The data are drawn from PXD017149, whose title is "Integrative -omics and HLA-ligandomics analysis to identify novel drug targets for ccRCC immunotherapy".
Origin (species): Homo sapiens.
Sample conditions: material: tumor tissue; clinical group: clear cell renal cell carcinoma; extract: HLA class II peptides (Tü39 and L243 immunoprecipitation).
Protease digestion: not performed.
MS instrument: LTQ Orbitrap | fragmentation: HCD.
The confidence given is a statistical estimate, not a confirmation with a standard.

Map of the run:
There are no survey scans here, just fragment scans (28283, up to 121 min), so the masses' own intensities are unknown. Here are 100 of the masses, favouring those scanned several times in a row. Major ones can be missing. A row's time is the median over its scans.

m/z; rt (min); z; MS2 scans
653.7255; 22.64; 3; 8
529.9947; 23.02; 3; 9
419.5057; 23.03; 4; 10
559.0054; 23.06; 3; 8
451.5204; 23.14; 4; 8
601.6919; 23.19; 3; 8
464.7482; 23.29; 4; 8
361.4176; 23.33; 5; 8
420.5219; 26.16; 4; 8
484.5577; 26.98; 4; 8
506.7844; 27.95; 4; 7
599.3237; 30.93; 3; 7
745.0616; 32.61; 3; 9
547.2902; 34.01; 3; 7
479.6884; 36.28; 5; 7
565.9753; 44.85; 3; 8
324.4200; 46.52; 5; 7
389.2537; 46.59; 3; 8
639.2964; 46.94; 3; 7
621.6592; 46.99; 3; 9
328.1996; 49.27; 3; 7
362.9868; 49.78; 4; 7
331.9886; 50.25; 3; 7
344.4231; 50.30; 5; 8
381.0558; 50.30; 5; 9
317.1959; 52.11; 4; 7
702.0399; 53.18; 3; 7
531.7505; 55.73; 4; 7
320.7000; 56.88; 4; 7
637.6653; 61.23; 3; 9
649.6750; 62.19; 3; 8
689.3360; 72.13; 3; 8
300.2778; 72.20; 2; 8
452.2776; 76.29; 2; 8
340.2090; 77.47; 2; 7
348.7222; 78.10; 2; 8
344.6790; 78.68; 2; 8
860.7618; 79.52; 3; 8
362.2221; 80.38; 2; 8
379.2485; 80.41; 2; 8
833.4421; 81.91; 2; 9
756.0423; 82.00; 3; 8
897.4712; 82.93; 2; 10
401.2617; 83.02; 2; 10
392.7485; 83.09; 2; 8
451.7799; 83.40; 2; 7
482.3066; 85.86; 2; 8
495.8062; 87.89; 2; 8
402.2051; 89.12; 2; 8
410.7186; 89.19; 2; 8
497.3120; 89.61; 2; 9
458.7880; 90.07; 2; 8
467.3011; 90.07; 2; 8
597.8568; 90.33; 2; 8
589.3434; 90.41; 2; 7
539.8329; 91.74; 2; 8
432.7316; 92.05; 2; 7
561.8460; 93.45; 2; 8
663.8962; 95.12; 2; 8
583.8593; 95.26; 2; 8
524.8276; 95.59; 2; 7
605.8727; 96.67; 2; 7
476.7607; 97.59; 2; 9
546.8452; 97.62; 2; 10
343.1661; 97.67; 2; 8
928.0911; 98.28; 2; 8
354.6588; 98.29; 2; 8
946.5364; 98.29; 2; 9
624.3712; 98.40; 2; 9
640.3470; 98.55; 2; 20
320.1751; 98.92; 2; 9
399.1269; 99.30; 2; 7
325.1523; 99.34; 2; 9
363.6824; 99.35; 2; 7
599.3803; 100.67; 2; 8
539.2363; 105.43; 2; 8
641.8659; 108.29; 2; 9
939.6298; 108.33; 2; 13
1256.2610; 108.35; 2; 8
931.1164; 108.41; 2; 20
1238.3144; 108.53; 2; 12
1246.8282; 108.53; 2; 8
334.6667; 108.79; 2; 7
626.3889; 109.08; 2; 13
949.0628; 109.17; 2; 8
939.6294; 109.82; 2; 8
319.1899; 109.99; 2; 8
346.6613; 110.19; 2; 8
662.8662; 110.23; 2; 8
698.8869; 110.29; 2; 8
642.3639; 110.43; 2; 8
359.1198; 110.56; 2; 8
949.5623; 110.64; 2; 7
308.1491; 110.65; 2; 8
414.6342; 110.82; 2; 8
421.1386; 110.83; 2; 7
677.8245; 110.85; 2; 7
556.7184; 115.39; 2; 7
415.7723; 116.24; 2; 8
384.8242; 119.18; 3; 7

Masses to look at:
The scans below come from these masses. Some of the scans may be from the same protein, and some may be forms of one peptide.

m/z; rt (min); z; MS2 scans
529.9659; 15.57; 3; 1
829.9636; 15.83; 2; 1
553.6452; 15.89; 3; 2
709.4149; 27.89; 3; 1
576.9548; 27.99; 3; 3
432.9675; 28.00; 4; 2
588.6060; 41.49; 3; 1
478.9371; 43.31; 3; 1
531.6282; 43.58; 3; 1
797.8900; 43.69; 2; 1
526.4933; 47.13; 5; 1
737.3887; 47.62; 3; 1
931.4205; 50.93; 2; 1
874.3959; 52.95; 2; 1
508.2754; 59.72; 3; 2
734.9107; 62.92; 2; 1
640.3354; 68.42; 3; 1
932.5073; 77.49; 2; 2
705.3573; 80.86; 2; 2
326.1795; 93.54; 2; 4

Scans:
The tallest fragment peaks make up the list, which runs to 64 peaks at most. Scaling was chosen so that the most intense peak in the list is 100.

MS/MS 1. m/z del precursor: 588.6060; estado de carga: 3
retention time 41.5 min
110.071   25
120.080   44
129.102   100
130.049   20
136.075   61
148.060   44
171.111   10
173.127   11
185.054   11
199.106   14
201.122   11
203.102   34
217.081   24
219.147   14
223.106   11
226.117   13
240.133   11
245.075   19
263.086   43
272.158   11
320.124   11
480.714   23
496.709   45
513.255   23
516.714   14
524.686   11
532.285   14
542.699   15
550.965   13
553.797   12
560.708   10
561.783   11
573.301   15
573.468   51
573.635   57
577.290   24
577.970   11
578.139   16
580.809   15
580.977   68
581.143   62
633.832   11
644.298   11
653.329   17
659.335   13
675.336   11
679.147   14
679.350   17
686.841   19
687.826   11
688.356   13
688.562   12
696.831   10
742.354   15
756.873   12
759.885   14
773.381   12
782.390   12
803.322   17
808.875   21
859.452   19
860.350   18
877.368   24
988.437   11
Fragment assignments:
y1-H2O	130.049
y1	148.060
y2-H2O	245.075
y2	263.086
b12++	644.298
b14-H2O++	742.354
b7	803.322
b15++	808.875
b8	860.350
b9	988.437
Peptide call: DNSRSNEGKLEGLTDE (90%)

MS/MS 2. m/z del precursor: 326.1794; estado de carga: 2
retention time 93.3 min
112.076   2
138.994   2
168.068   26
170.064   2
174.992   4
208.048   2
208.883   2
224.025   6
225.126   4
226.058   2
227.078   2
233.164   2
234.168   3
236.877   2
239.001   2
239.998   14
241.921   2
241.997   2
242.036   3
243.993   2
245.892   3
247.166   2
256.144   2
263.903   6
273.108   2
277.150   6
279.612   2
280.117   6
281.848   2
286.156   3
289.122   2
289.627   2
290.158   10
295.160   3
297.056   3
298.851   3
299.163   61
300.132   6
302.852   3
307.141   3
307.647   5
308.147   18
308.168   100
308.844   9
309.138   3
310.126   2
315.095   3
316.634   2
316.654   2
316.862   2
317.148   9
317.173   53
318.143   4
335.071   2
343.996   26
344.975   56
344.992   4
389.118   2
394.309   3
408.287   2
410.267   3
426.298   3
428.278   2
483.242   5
Fragment assignments: nothing assigned
Peptide call: no peptide assigned

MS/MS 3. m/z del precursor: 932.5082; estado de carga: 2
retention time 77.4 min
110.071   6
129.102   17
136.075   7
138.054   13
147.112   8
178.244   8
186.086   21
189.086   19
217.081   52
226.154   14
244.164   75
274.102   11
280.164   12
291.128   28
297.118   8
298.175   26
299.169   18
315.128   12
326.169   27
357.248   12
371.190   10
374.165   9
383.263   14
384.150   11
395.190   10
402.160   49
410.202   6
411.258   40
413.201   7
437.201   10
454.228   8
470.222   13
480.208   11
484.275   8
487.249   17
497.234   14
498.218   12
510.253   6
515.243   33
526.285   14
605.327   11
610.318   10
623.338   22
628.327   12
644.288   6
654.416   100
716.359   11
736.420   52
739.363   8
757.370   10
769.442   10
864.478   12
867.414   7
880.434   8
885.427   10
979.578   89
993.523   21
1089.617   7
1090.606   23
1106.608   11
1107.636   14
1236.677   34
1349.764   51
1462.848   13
Fragment assignments:
y1-H2O	129.102
y1	147.112
internal-GQ	186.086
a2	189.086
b2	217.081
y2-H2O	226.154
y2	244.164
b3	274.102
internal-PSL-H2O	280.164
internal-EGQ-H2O	297.118
internal-PSL	298.175
internal-GQI	299.169
internal-EGQ	315.128
internal-PLD	326.169
y3	357.248
internal-LEQ	371.190
a4	374.165
b4-H2O	384.150
b4	402.160
internal-PSLI	411.258
internal-LDPS	413.201
internal-QPLD	454.228
internal-QILE	484.275
a5	487.249
b5-H2O	497.234
b5-NH3	498.218
internal-PLDPS	510.253
b5	515.243
b6-H2O	610.318
internal-PLDPSL	623.338
b6	628.327
y6	654.416
b7-H2O	739.363
b7	757.370
y7	769.442
b8-H2O	867.414
b8	885.427
y9	979.578
y10-H2O	1089.617
y10-NH3	1090.606
y10	1107.636
y11	1236.677
y12	1349.764
y13	1462.848
Peptide call: SEGQILEQPLDPSLIPK (99%)

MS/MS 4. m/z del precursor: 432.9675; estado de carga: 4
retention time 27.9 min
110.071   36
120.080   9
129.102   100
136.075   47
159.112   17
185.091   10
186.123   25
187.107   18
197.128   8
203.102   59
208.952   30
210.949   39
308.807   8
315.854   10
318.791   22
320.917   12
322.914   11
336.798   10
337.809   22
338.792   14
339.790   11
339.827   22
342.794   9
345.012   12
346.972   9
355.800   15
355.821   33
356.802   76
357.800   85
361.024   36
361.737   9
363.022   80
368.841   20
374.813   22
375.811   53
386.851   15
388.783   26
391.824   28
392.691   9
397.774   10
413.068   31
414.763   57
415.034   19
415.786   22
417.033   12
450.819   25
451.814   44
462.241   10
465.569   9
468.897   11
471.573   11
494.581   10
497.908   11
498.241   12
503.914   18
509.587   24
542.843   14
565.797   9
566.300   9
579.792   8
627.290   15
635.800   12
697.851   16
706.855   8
Fragment assignments:
immonium H	110.071
b3-H2O++	120.080
immonium Y	136.075
y2-H2O	185.091
y2	203.102
b8++	392.691
b13+++	471.573
b14+++	509.587
b11-H2O++	565.797
b11-H2O++ M+1	566.300
b13-H2O++	697.851
b13++	706.855
Peptide call: AGKSVTCHVKHYTNPS (60%)

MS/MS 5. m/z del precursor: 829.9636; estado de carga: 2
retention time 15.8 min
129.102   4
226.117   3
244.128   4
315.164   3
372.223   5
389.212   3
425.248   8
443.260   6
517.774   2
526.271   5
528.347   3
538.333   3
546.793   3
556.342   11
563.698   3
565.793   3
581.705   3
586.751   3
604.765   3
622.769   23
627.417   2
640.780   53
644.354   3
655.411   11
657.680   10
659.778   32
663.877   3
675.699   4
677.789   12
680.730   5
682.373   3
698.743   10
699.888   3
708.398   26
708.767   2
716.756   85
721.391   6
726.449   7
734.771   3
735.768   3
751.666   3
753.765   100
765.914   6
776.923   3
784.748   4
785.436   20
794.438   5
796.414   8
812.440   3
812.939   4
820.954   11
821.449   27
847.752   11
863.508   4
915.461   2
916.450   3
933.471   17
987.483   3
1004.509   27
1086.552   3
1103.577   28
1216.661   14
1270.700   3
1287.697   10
Fragment assignments:
b2-H2O	226.117
b2	244.128
y3-NH3	315.164
b3	372.223
y4	389.212
b4-H2O	425.248
b4	443.260
y5	526.271
a5	528.347
b5-H2O	538.333
b5	556.342
a6	627.417
y12++	644.354
b6	655.411
y6	682.373
y13-NH3++	699.888
y13++	708.398
b13++	721.391
b7	726.449
y14++	765.914
b14-NH3++	776.923
b14++	785.436
y7	796.414
precursor-H2O++	820.954
precursor-NH3++	821.449
b8	863.508
y8-NH3	916.450
y8	933.471
y9-NH3	987.483
y9	1004.509
y10-NH3	1086.552
y10	1103.577
y11	1216.661
b11	1270.700
y12	1287.697
Peptide call: KDKAIVAHNRHGNKA (99%)

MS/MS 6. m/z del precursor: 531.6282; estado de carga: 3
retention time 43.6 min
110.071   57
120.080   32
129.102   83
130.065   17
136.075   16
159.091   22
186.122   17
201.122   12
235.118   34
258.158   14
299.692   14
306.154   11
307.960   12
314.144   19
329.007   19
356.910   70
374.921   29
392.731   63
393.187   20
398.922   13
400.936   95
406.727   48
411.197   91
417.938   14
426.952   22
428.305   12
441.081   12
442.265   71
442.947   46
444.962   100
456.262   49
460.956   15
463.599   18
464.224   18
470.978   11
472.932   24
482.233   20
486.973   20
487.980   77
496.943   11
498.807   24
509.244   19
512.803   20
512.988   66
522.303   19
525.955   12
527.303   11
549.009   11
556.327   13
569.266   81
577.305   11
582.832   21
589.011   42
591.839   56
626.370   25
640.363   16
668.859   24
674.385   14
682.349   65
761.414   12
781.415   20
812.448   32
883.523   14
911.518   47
Fragment assignments:
immonium H	110.071
b3-H2O++	120.080
immonium W	159.091
internal-GK	186.122
internal-IS	201.122
internal-PH	235.118
internal-APH	306.154
y3	314.144
y4-H2O	393.187
b7++	406.727
y4	411.197
b8++	456.262
y5-H2O	464.224
y5	482.233
b9++	512.803
b5	527.303
y6	569.266
b11-H2O++	582.832
b11++	591.839
b6	626.370
b12++	640.363
y12++	668.859
y7	682.349
y14++	761.414
y8	781.415
b7	812.448
a8	883.523
b8	911.518
Peptide call: AGKNRVWVISAPHAS (99%)

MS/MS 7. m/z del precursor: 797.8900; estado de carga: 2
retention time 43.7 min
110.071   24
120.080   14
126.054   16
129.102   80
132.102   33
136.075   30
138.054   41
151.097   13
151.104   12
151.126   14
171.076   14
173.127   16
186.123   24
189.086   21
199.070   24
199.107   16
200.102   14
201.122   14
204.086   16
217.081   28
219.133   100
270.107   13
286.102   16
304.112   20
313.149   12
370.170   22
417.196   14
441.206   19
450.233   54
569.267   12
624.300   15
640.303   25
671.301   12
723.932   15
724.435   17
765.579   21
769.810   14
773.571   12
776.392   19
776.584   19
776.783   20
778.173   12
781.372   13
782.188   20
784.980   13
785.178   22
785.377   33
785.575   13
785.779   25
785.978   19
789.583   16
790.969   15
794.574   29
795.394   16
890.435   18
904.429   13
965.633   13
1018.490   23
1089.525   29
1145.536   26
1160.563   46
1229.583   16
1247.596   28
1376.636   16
Fragment assignments:
y1	132.102
immonium Y	136.075
b2	186.123
internal-AGA	200.102
y2-H2O	201.122
y2	219.133
internal-SES-H2O	286.102
internal-SES	304.112
internal-PSGQ	370.170
y4-H2O	417.196
internal-PSGQA	441.206
b4	450.233
b14++	624.300
b9	890.435
y10	904.429
b11	1018.490
b12	1089.525
y13	1145.536
b13	1160.563
b14-H2O	1229.583
b14	1247.596
b15	1376.636
Peptide call: GKYTPSGQAGAAASESL (99%)

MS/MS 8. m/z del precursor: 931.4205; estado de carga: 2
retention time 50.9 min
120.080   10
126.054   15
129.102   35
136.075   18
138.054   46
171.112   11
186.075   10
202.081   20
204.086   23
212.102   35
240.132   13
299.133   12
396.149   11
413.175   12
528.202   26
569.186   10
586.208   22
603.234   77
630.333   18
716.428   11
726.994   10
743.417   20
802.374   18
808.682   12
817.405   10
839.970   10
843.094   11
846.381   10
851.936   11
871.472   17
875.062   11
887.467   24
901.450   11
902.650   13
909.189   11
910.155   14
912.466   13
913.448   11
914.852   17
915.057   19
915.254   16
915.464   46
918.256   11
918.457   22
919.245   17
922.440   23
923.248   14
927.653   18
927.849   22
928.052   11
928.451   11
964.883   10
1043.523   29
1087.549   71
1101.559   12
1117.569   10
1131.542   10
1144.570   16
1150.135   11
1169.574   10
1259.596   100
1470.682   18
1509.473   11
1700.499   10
Fragment assignments:
immonium F	120.080
internal-PNS	299.133
internal-PNSN	413.175
internal-PNSND	528.202
y6-NH3	586.208
y6	603.234
internal-PTGRFA	630.333
b8	802.374
a9	887.467
b9	915.464
b10	1043.523
b11	1144.570
b12	1259.596
b14	1470.682
Peptide call: GDPTGRFAIQTDPNSNDG (90%)

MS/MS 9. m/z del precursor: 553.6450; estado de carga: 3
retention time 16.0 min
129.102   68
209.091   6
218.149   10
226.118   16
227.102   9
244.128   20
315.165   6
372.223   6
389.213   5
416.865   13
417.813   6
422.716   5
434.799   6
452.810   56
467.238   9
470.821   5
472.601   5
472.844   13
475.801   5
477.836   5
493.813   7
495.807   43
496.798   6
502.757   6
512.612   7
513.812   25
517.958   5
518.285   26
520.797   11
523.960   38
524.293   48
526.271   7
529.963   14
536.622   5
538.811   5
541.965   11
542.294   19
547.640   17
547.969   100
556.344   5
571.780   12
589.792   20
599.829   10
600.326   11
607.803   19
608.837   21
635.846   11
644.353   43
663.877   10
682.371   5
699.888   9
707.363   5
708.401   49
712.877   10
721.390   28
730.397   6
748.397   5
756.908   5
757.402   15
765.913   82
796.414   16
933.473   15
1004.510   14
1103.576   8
The same neutral mass as scan 5, at another charge and at about the same time. The peaks in common include that scan's y6, y7, y8, y9, y10, y12++, y13++ and y14++.
Fragment assignments:
y2	218.149
b2-H2O	226.118
b2-NH3	227.102
b2	244.128
y3-NH3	315.165
b3	372.223
y4	389.213
y8++	467.238
y13+++	472.601
y9++	502.757
y5	526.271
precursor-H2O+++	547.640
precursor-NH3+++	547.969
b5	556.344
y11-NH3++	600.326
y11++	608.837
y12-NH3++	635.846
y12++	644.353
y6	682.371
y13-NH3++	699.888
y13++	708.401
b13-NH3++	712.877
b13++	721.390
y14-H2O++	756.908
y14-NH3++	757.402
y14++	765.913
y7	796.414
y8	933.473
y9	1004.510
y10	1103.576
Peptide call: KDKAIVAHNRHGNKA (99%)

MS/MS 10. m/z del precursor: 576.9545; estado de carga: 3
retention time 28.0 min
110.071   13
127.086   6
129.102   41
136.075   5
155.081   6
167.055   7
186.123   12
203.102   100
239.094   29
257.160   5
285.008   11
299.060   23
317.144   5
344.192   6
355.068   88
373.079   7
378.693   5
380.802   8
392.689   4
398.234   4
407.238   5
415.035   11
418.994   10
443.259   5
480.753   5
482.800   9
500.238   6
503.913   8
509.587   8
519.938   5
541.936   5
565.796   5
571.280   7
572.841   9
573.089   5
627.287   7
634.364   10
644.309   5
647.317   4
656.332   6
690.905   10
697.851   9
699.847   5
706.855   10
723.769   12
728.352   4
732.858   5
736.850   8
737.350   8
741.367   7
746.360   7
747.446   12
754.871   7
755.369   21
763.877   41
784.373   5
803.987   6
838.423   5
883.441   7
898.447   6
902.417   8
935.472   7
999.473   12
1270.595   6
Fragment assignments:
immonium H	110.071
immonium Y	136.075
y2	203.102
b3	257.160
y3	317.144
b4	344.192
b8++	392.689
b5	443.259
b11-H2O++	565.796
precursor-NH3+++	571.280
b7	647.317
b12++	656.332
b13-H2O++	697.851
b13++	706.855
y13++	736.850
y13++ M+1	737.350
b14-H2O++	754.871
b14-NH3++	755.369
b14++	763.877
b8	784.373
b9	883.441
Peptide call: AGKSVTCHVKHYTNPS (99%)

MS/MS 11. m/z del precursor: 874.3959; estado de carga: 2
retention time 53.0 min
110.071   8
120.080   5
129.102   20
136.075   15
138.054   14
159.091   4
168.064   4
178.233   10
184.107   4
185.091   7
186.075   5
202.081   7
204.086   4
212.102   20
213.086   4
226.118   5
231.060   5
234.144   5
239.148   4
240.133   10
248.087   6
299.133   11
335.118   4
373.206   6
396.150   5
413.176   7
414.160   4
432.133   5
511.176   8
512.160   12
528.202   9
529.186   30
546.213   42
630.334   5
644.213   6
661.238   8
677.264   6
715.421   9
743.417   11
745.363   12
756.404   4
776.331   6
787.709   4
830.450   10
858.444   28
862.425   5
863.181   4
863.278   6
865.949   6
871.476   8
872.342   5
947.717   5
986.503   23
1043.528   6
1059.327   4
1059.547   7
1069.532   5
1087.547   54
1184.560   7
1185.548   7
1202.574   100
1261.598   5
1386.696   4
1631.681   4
Fragment assignments:
immonium F	120.080
internal-PN-CO	184.107
a2	185.091
internal-NS	202.081
internal-PN	212.102
b2	213.086
y2-NH3	231.060
y2	248.087
internal-PNS	299.133
y3	335.118
internal-PNSN	413.176
internal-DPNS	414.160
y4-NH3	432.133
y5-H2O	528.202
y5-NH3	529.186
y5	546.213
internal-PTGRFA	630.334
y6-NH3	644.213
y6	661.238
b7	745.363
a8	830.450
b8	858.444
y8-H2O	872.342
b9	986.503
a10	1059.547
b10-H2O	1069.532
b10	1087.547
b11-H2O	1184.560
b11-NH3	1185.548
b11	1202.574
Peptide call: DPTGRFAIQTDPNSND (99%)

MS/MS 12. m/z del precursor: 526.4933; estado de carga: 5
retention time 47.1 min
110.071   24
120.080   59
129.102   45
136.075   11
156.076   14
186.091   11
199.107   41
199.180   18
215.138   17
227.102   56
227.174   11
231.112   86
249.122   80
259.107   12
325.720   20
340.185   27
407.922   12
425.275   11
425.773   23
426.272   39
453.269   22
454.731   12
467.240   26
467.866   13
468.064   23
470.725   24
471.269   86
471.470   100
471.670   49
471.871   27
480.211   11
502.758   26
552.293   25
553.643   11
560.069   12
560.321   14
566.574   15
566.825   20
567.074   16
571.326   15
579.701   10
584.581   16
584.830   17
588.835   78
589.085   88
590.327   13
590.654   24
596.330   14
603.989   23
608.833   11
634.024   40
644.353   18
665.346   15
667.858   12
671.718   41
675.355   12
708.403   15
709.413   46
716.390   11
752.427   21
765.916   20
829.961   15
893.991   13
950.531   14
Against scan 9, this peptide measures about 969.52 Da heavier. The peaks in common include that scan's y8++, y9++, y11++, y12++, y13++ and y14++.
Fragment assignments:
immonium H	110.071
immonium F	120.080
a2	249.122
b2-H2O	259.107
internal-PEI	340.185
internal-PEII	453.269
y8++	467.240
y21^5	471.269
y21^5 M+1	471.470
y21^5 M+2	471.670
y21^5 M+3	471.871
y9++	502.758
y10++	552.293
y15+++	553.643
y16+++	596.330
y11++	608.833
y17+++	634.024
y12++	644.353
y6-NH3	665.346
y18+++	671.718
y13++	708.403
y19+++	709.413
y20+++	752.427
y14++	765.916
y15++	829.961
y16++	893.991
y17++	950.531
Peptide call: EFPEIIIQKDKAIVAHNRHGNKA (99%)

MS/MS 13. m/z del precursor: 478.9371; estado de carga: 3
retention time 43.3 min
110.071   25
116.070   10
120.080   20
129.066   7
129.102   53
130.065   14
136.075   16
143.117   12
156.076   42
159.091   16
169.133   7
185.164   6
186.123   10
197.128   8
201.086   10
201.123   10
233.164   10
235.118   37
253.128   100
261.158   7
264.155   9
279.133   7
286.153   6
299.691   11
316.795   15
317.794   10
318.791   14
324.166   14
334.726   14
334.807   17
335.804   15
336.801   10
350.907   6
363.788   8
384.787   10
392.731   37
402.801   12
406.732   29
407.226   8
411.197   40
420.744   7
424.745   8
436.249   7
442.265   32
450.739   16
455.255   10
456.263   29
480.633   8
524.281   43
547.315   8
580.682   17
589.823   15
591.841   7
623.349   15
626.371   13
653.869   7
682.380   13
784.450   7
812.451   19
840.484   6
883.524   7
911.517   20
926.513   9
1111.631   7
Against scan 6, the neutral mass is about 158.07 Da lighter. The peaks in common include that scan's b6, b7, b7++, b8, b8++ and b11++. Shifted by that mass: scan 6's y3 to 156.076 (y1 here), y4 to 253.128 (y2 here), y5 to 324.166 (y3 here), y6 to 411.197 (y4 here), y7 to 524.281 (y5 here).
Fragment assignments:
immonium H	110.071
b3-H2O++	120.080
b2	129.066
y1	156.076
immonium W	159.091
internal-GK	186.123
internal-IS	201.123
y2-H2O	235.118
y2	253.128
b5++	264.155
internal-VW	286.153
y3	324.166
b7++	406.732
y4	411.197
y11+++	436.249
y12+++	455.255
b8++	456.263
y5	524.281
b10-H2O++	547.315
y10++	589.823
b11++	591.841
y6	623.349
b6	626.371
y11++	653.869
y12++	682.380
a7	784.450
b7	812.451
a8	883.524
b8	911.517
b10	1111.631
Peptide call: AGKNRVWVISAPH (99%)

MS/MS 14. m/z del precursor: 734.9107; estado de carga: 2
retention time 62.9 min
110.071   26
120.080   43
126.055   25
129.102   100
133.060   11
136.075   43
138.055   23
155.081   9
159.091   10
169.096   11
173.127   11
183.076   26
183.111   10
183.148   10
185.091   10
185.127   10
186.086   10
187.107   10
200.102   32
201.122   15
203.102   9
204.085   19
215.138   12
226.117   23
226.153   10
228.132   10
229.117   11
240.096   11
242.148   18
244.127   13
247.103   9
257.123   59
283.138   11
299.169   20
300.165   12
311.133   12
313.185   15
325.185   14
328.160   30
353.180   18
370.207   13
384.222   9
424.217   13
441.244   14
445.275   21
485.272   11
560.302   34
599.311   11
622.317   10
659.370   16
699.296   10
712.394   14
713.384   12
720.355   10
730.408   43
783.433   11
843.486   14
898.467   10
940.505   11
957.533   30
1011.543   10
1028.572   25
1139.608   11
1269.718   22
Fragment assignments:
b2-NH3	183.076
b2	200.102
y2-H2O	228.132
y2-NH3	229.117
b3-NH3	240.096
internal-GAL	242.148
b3	257.123
y3-H2O	299.169
a4	300.165
b4-NH3	311.133
internal-GALA	313.185
b4	328.160
internal-QGAL	370.207
b5-NH3	424.217
b5	441.244
y4	445.275
y5	560.302
y6	659.370
y7-H2O	712.394
y7-NH3	713.384
y7	730.408
y8	843.486
y9-NH3	940.505
y9	957.533
y10-NH3	1011.543
y10	1028.572
y13	1269.718
Peptide call: AQGALANIAVDKANL (99%)

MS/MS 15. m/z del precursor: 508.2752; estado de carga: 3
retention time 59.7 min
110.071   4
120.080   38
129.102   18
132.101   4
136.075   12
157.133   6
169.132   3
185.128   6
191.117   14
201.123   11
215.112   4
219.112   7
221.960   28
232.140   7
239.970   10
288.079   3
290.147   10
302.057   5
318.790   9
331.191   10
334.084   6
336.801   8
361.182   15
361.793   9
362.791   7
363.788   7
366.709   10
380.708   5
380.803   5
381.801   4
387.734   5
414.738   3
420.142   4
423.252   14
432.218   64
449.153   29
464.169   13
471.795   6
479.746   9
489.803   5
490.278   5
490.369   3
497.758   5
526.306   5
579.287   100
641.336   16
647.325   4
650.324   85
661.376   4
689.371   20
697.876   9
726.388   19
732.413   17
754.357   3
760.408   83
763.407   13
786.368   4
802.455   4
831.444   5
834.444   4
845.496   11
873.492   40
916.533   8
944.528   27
Fragment assignments:
immonium F	120.080
immonium Y	136.075
internal-AL-CO	157.133
internal-AL	185.128
internal-AF-CO	191.117
y2-NH3	215.112
internal-AF	219.112
y2	232.140
y5++	290.147
y3	361.182
b8++	380.708
y4	432.218
b6	526.306
y5	579.287
y12++	641.336
y6	650.324
a7	661.376
b7	689.371
y13++	697.876
y14++	726.388
a8	732.413
b8	760.408
y7	763.407
y8	834.444
a9	845.496
b9	873.492
a10	916.533
b10	944.528
Peptide call: AGLGRAYALAFAERG (99%)

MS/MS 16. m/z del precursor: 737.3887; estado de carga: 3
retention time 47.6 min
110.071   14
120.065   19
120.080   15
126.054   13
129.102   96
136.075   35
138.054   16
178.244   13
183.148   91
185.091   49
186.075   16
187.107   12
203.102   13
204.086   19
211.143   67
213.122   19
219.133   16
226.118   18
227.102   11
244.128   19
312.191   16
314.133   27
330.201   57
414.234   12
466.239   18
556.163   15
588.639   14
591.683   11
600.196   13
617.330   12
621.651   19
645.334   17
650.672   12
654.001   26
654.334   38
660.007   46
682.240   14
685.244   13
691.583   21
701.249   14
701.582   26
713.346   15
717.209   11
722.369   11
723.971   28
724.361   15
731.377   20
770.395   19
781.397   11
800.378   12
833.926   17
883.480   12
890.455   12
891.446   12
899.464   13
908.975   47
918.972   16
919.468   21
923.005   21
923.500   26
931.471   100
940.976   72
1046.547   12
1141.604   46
Fragment assignments:
y1	120.065
immonium Y	136.075
a2	187.107
y3-H2O	312.191
y3	330.201
b4	414.234
precursor-H2O+++	731.377
b7	770.395
b8	883.480
b15++	890.455
b16++	940.976
Peptide call: VDKANLEIM(+15.99)TKRSNYTPIT (90%)

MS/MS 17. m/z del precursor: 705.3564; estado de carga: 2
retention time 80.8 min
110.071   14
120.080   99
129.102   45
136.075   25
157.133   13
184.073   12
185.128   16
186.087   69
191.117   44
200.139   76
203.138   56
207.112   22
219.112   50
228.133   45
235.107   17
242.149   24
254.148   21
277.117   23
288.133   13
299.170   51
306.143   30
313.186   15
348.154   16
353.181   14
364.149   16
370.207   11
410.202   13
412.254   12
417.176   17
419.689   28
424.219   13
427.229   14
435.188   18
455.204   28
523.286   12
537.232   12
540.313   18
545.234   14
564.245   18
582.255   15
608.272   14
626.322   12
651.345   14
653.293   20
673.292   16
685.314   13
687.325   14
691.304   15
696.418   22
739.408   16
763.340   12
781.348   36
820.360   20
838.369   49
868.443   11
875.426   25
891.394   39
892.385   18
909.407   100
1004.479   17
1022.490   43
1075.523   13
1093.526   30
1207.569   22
Fragment assignments:
immonium F	120.080
y2-H2O	185.128
internal-QG	186.087
a2	191.117
internal-NI-CO	200.139
y2	203.138
internal-SF-CO	207.112
b2	219.112
internal-NI	228.133
internal-SF	235.107
internal-GAL	242.149
internal-FE	277.117
b3-H2O	288.133
y3-H2O	299.170
b3	306.143
internal-GALA	313.186
internal-FEA	348.154
internal-SFE	364.149
y4-H2O	370.207
internal-LANI	412.254
internal-ASFE	435.188
b5-H2O	564.245
b5	582.255
b6	653.293
b7-H2O	763.340
b7	781.348
b8-H2O	820.360
b8	838.369
b9-H2O	891.394
b9-NH3	892.385
b9	909.407
b10-H2O	1004.479
b10	1022.490
b11-H2O	1075.523
b11	1093.526
b12	1207.569
Peptide call: FASFEAQGALANIA (98%)

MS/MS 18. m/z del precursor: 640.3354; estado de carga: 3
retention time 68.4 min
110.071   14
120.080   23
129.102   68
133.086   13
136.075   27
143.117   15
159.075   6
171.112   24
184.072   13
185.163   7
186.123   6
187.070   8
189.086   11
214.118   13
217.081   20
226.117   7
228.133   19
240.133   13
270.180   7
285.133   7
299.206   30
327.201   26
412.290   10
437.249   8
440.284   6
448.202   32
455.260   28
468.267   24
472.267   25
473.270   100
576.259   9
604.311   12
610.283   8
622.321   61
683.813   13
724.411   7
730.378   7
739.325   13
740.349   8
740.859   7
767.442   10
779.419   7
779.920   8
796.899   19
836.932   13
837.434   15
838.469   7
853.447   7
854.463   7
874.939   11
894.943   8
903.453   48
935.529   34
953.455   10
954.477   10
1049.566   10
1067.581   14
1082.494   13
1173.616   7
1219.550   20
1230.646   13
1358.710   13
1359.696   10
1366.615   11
Fragment assignments:
immonium H	110.071
immonium F	120.080
immonium Y	136.075
a2	143.117
b2	171.112
internal-GGV	214.118
b3	228.133
internal-GVI	270.180
a4	299.206
b4	327.201
a5	412.290
b5	440.284
y4	448.202
y5	576.259
y10++	610.283
y11++	683.813
y6	739.325
y12++	740.349
y13++	796.899
y14-H2O++	837.434
y15++	874.939
y16-NH3++	894.943
y16++	903.453
y8	953.455
b10-H2O	1049.566
b10	1067.581
y9	1082.494
y10	1219.550
y11	1366.615
Peptide call: IGGVILFHETLYQKADD (99%)

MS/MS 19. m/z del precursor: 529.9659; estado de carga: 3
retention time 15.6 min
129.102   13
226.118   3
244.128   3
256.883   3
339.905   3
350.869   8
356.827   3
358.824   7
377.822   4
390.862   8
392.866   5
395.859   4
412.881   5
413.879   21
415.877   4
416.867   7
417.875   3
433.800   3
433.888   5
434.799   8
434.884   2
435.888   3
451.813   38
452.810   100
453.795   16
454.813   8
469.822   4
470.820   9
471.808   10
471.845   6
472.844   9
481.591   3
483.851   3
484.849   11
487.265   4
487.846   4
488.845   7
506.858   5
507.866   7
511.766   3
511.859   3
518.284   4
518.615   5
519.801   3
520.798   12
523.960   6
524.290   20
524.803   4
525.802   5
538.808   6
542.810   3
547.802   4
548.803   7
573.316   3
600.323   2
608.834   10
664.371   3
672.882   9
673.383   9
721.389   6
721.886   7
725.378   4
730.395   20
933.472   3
Relative to scan 5, the neutral mass is about 71.04 Da lighter. Recurring here: scan 5's b2 and b13++. Shifted by that mass, divided by the ion's charge: scan 5's y7 to 725.378 (y6 here), y9 to 933.472 (y8 here), y12++ to 608.834 (y11++ here), y13++ to 672.882 (y12++ here), y14++ to 730.395 (y13++ here).
Fragment assignments:
y1-H2O	129.102
b2-H2O	226.118
b2	244.128
y13+++	487.265
precursor-H2O+++	523.960
precursor-NH3+++	524.290
y10++	573.316
y11-NH3++	600.323
y11++	608.834
b12++	664.371
y12++	672.882
y12++ M+1	673.383
b13++	721.389
y13-NH3++	721.886
y6	725.378
y13++	730.395
y8	933.472
Peptide call: KDKAIVAHNRHGNK (99%)

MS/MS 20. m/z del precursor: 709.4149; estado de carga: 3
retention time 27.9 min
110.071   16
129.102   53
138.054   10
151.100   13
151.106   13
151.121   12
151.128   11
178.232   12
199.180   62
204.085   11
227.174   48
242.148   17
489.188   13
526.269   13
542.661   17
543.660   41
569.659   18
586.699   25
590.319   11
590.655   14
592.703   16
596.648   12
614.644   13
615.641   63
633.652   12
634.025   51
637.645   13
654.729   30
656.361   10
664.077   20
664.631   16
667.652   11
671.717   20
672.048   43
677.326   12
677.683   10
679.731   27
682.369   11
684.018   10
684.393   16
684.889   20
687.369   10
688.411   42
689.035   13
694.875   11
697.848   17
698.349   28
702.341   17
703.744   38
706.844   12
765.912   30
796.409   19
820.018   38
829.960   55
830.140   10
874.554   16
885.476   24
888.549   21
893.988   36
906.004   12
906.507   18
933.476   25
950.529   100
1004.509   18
Compared with scan 9, the neutral mass is about 467.31 Da heavier. The peaks in common include that scan's y5, y6, y7, y8, y9 and y14++.
Fragment assignments:
immonium H	110.071
a2	199.180
b2	227.174
y5	526.269
y17+++	634.025
y18+++	671.717
y18+++ M+1	672.048
y6	682.369
y14++	765.912
y7	796.409
y15++	829.960
y16-NH3++	885.476
y16++	893.988
y8	933.476
y17++	950.529
y9	1004.509
Peptide call: IIIQKDKAIVAHNRHGNKA (99%)

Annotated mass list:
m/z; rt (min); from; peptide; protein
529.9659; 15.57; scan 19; KDKAIVAHNRHGNK; PECAM1
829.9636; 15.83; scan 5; KDKAIVAHNRHGNKA; PECAM1
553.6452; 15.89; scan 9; KDKAIVAHNRHGNKA; PECAM1
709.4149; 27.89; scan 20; IIIQKDKAIVAHNRHGNKA; PECAM1
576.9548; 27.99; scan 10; AGKSVTCHVKHYTNPS; IGHA1
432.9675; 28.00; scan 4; AGKSVTCHVKHYTNPS (uncertain); IGHA1, if the peptide is right
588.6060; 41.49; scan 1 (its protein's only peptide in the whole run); DNSRSNEGKLEGLTDE; ANP32A (rests on one peptide)
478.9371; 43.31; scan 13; AGKNRVWVISAPH; CCDC80
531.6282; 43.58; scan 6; AGKNRVWVISAPHAS; CCDC80
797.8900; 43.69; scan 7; GKYTPSGQAGAAASESL; ALDOA
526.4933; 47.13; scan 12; EFPEIIIQKDKAIVAHNRHGNKA; PECAM1
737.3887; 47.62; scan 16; VDKANLEIM(+15.99)TKRSNYTPIT; HLA-DRA
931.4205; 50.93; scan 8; GDPTGRFAIQTDPNSNDG; CDH2
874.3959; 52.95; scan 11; DPTGRFAIQTDPNSND; CDH2
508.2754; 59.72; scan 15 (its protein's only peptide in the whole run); AGLGRAYALAFAERG; HSD17B4 (rests on one peptide)
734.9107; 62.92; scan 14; AQGALANIAVDKANL; HLA-DRA
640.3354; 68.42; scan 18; IGGVILFHETLYQKADD; ALDOA
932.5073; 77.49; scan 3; SEGQILEQPLDPSLIPK; CCDC80
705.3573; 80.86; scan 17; FASFEAQGALANIA; HLA-DRA
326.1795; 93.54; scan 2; unknown; -

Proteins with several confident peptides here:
- Scans 3, 6 and 13: 3 peptides of Coiled-coil domain-containing protein 80 (CCDC80, Q76M96). These scans cover residues 146-160 and 205-221 of its 950 residues.
- Scans 5, 9, 12, 19 and 20: 4 peptides of Platelet endothelial cell adhesion molecule (PECAM1, P16284). These scans cover residues 266-288 of its 738 residues.
- Scans 7 and 18: 2 peptides of Fructose-bisphosphate aldolase A (ALDOA, P04075). These scans cover residues 74-90 and 341-357 of its 364 residues.
- Scans 8 and 11: 2 peptides of Cadherin-2 (CDH2, P19022). These scans cover residues 425-442 of its 906 residues.
- Scans 14, 16 and 17: 3 peptides of HLA class II histocompatibility antigen, DR alpha chain (HLA-DRA, P01903). These scans cover residues 76-108 of its 254 residues.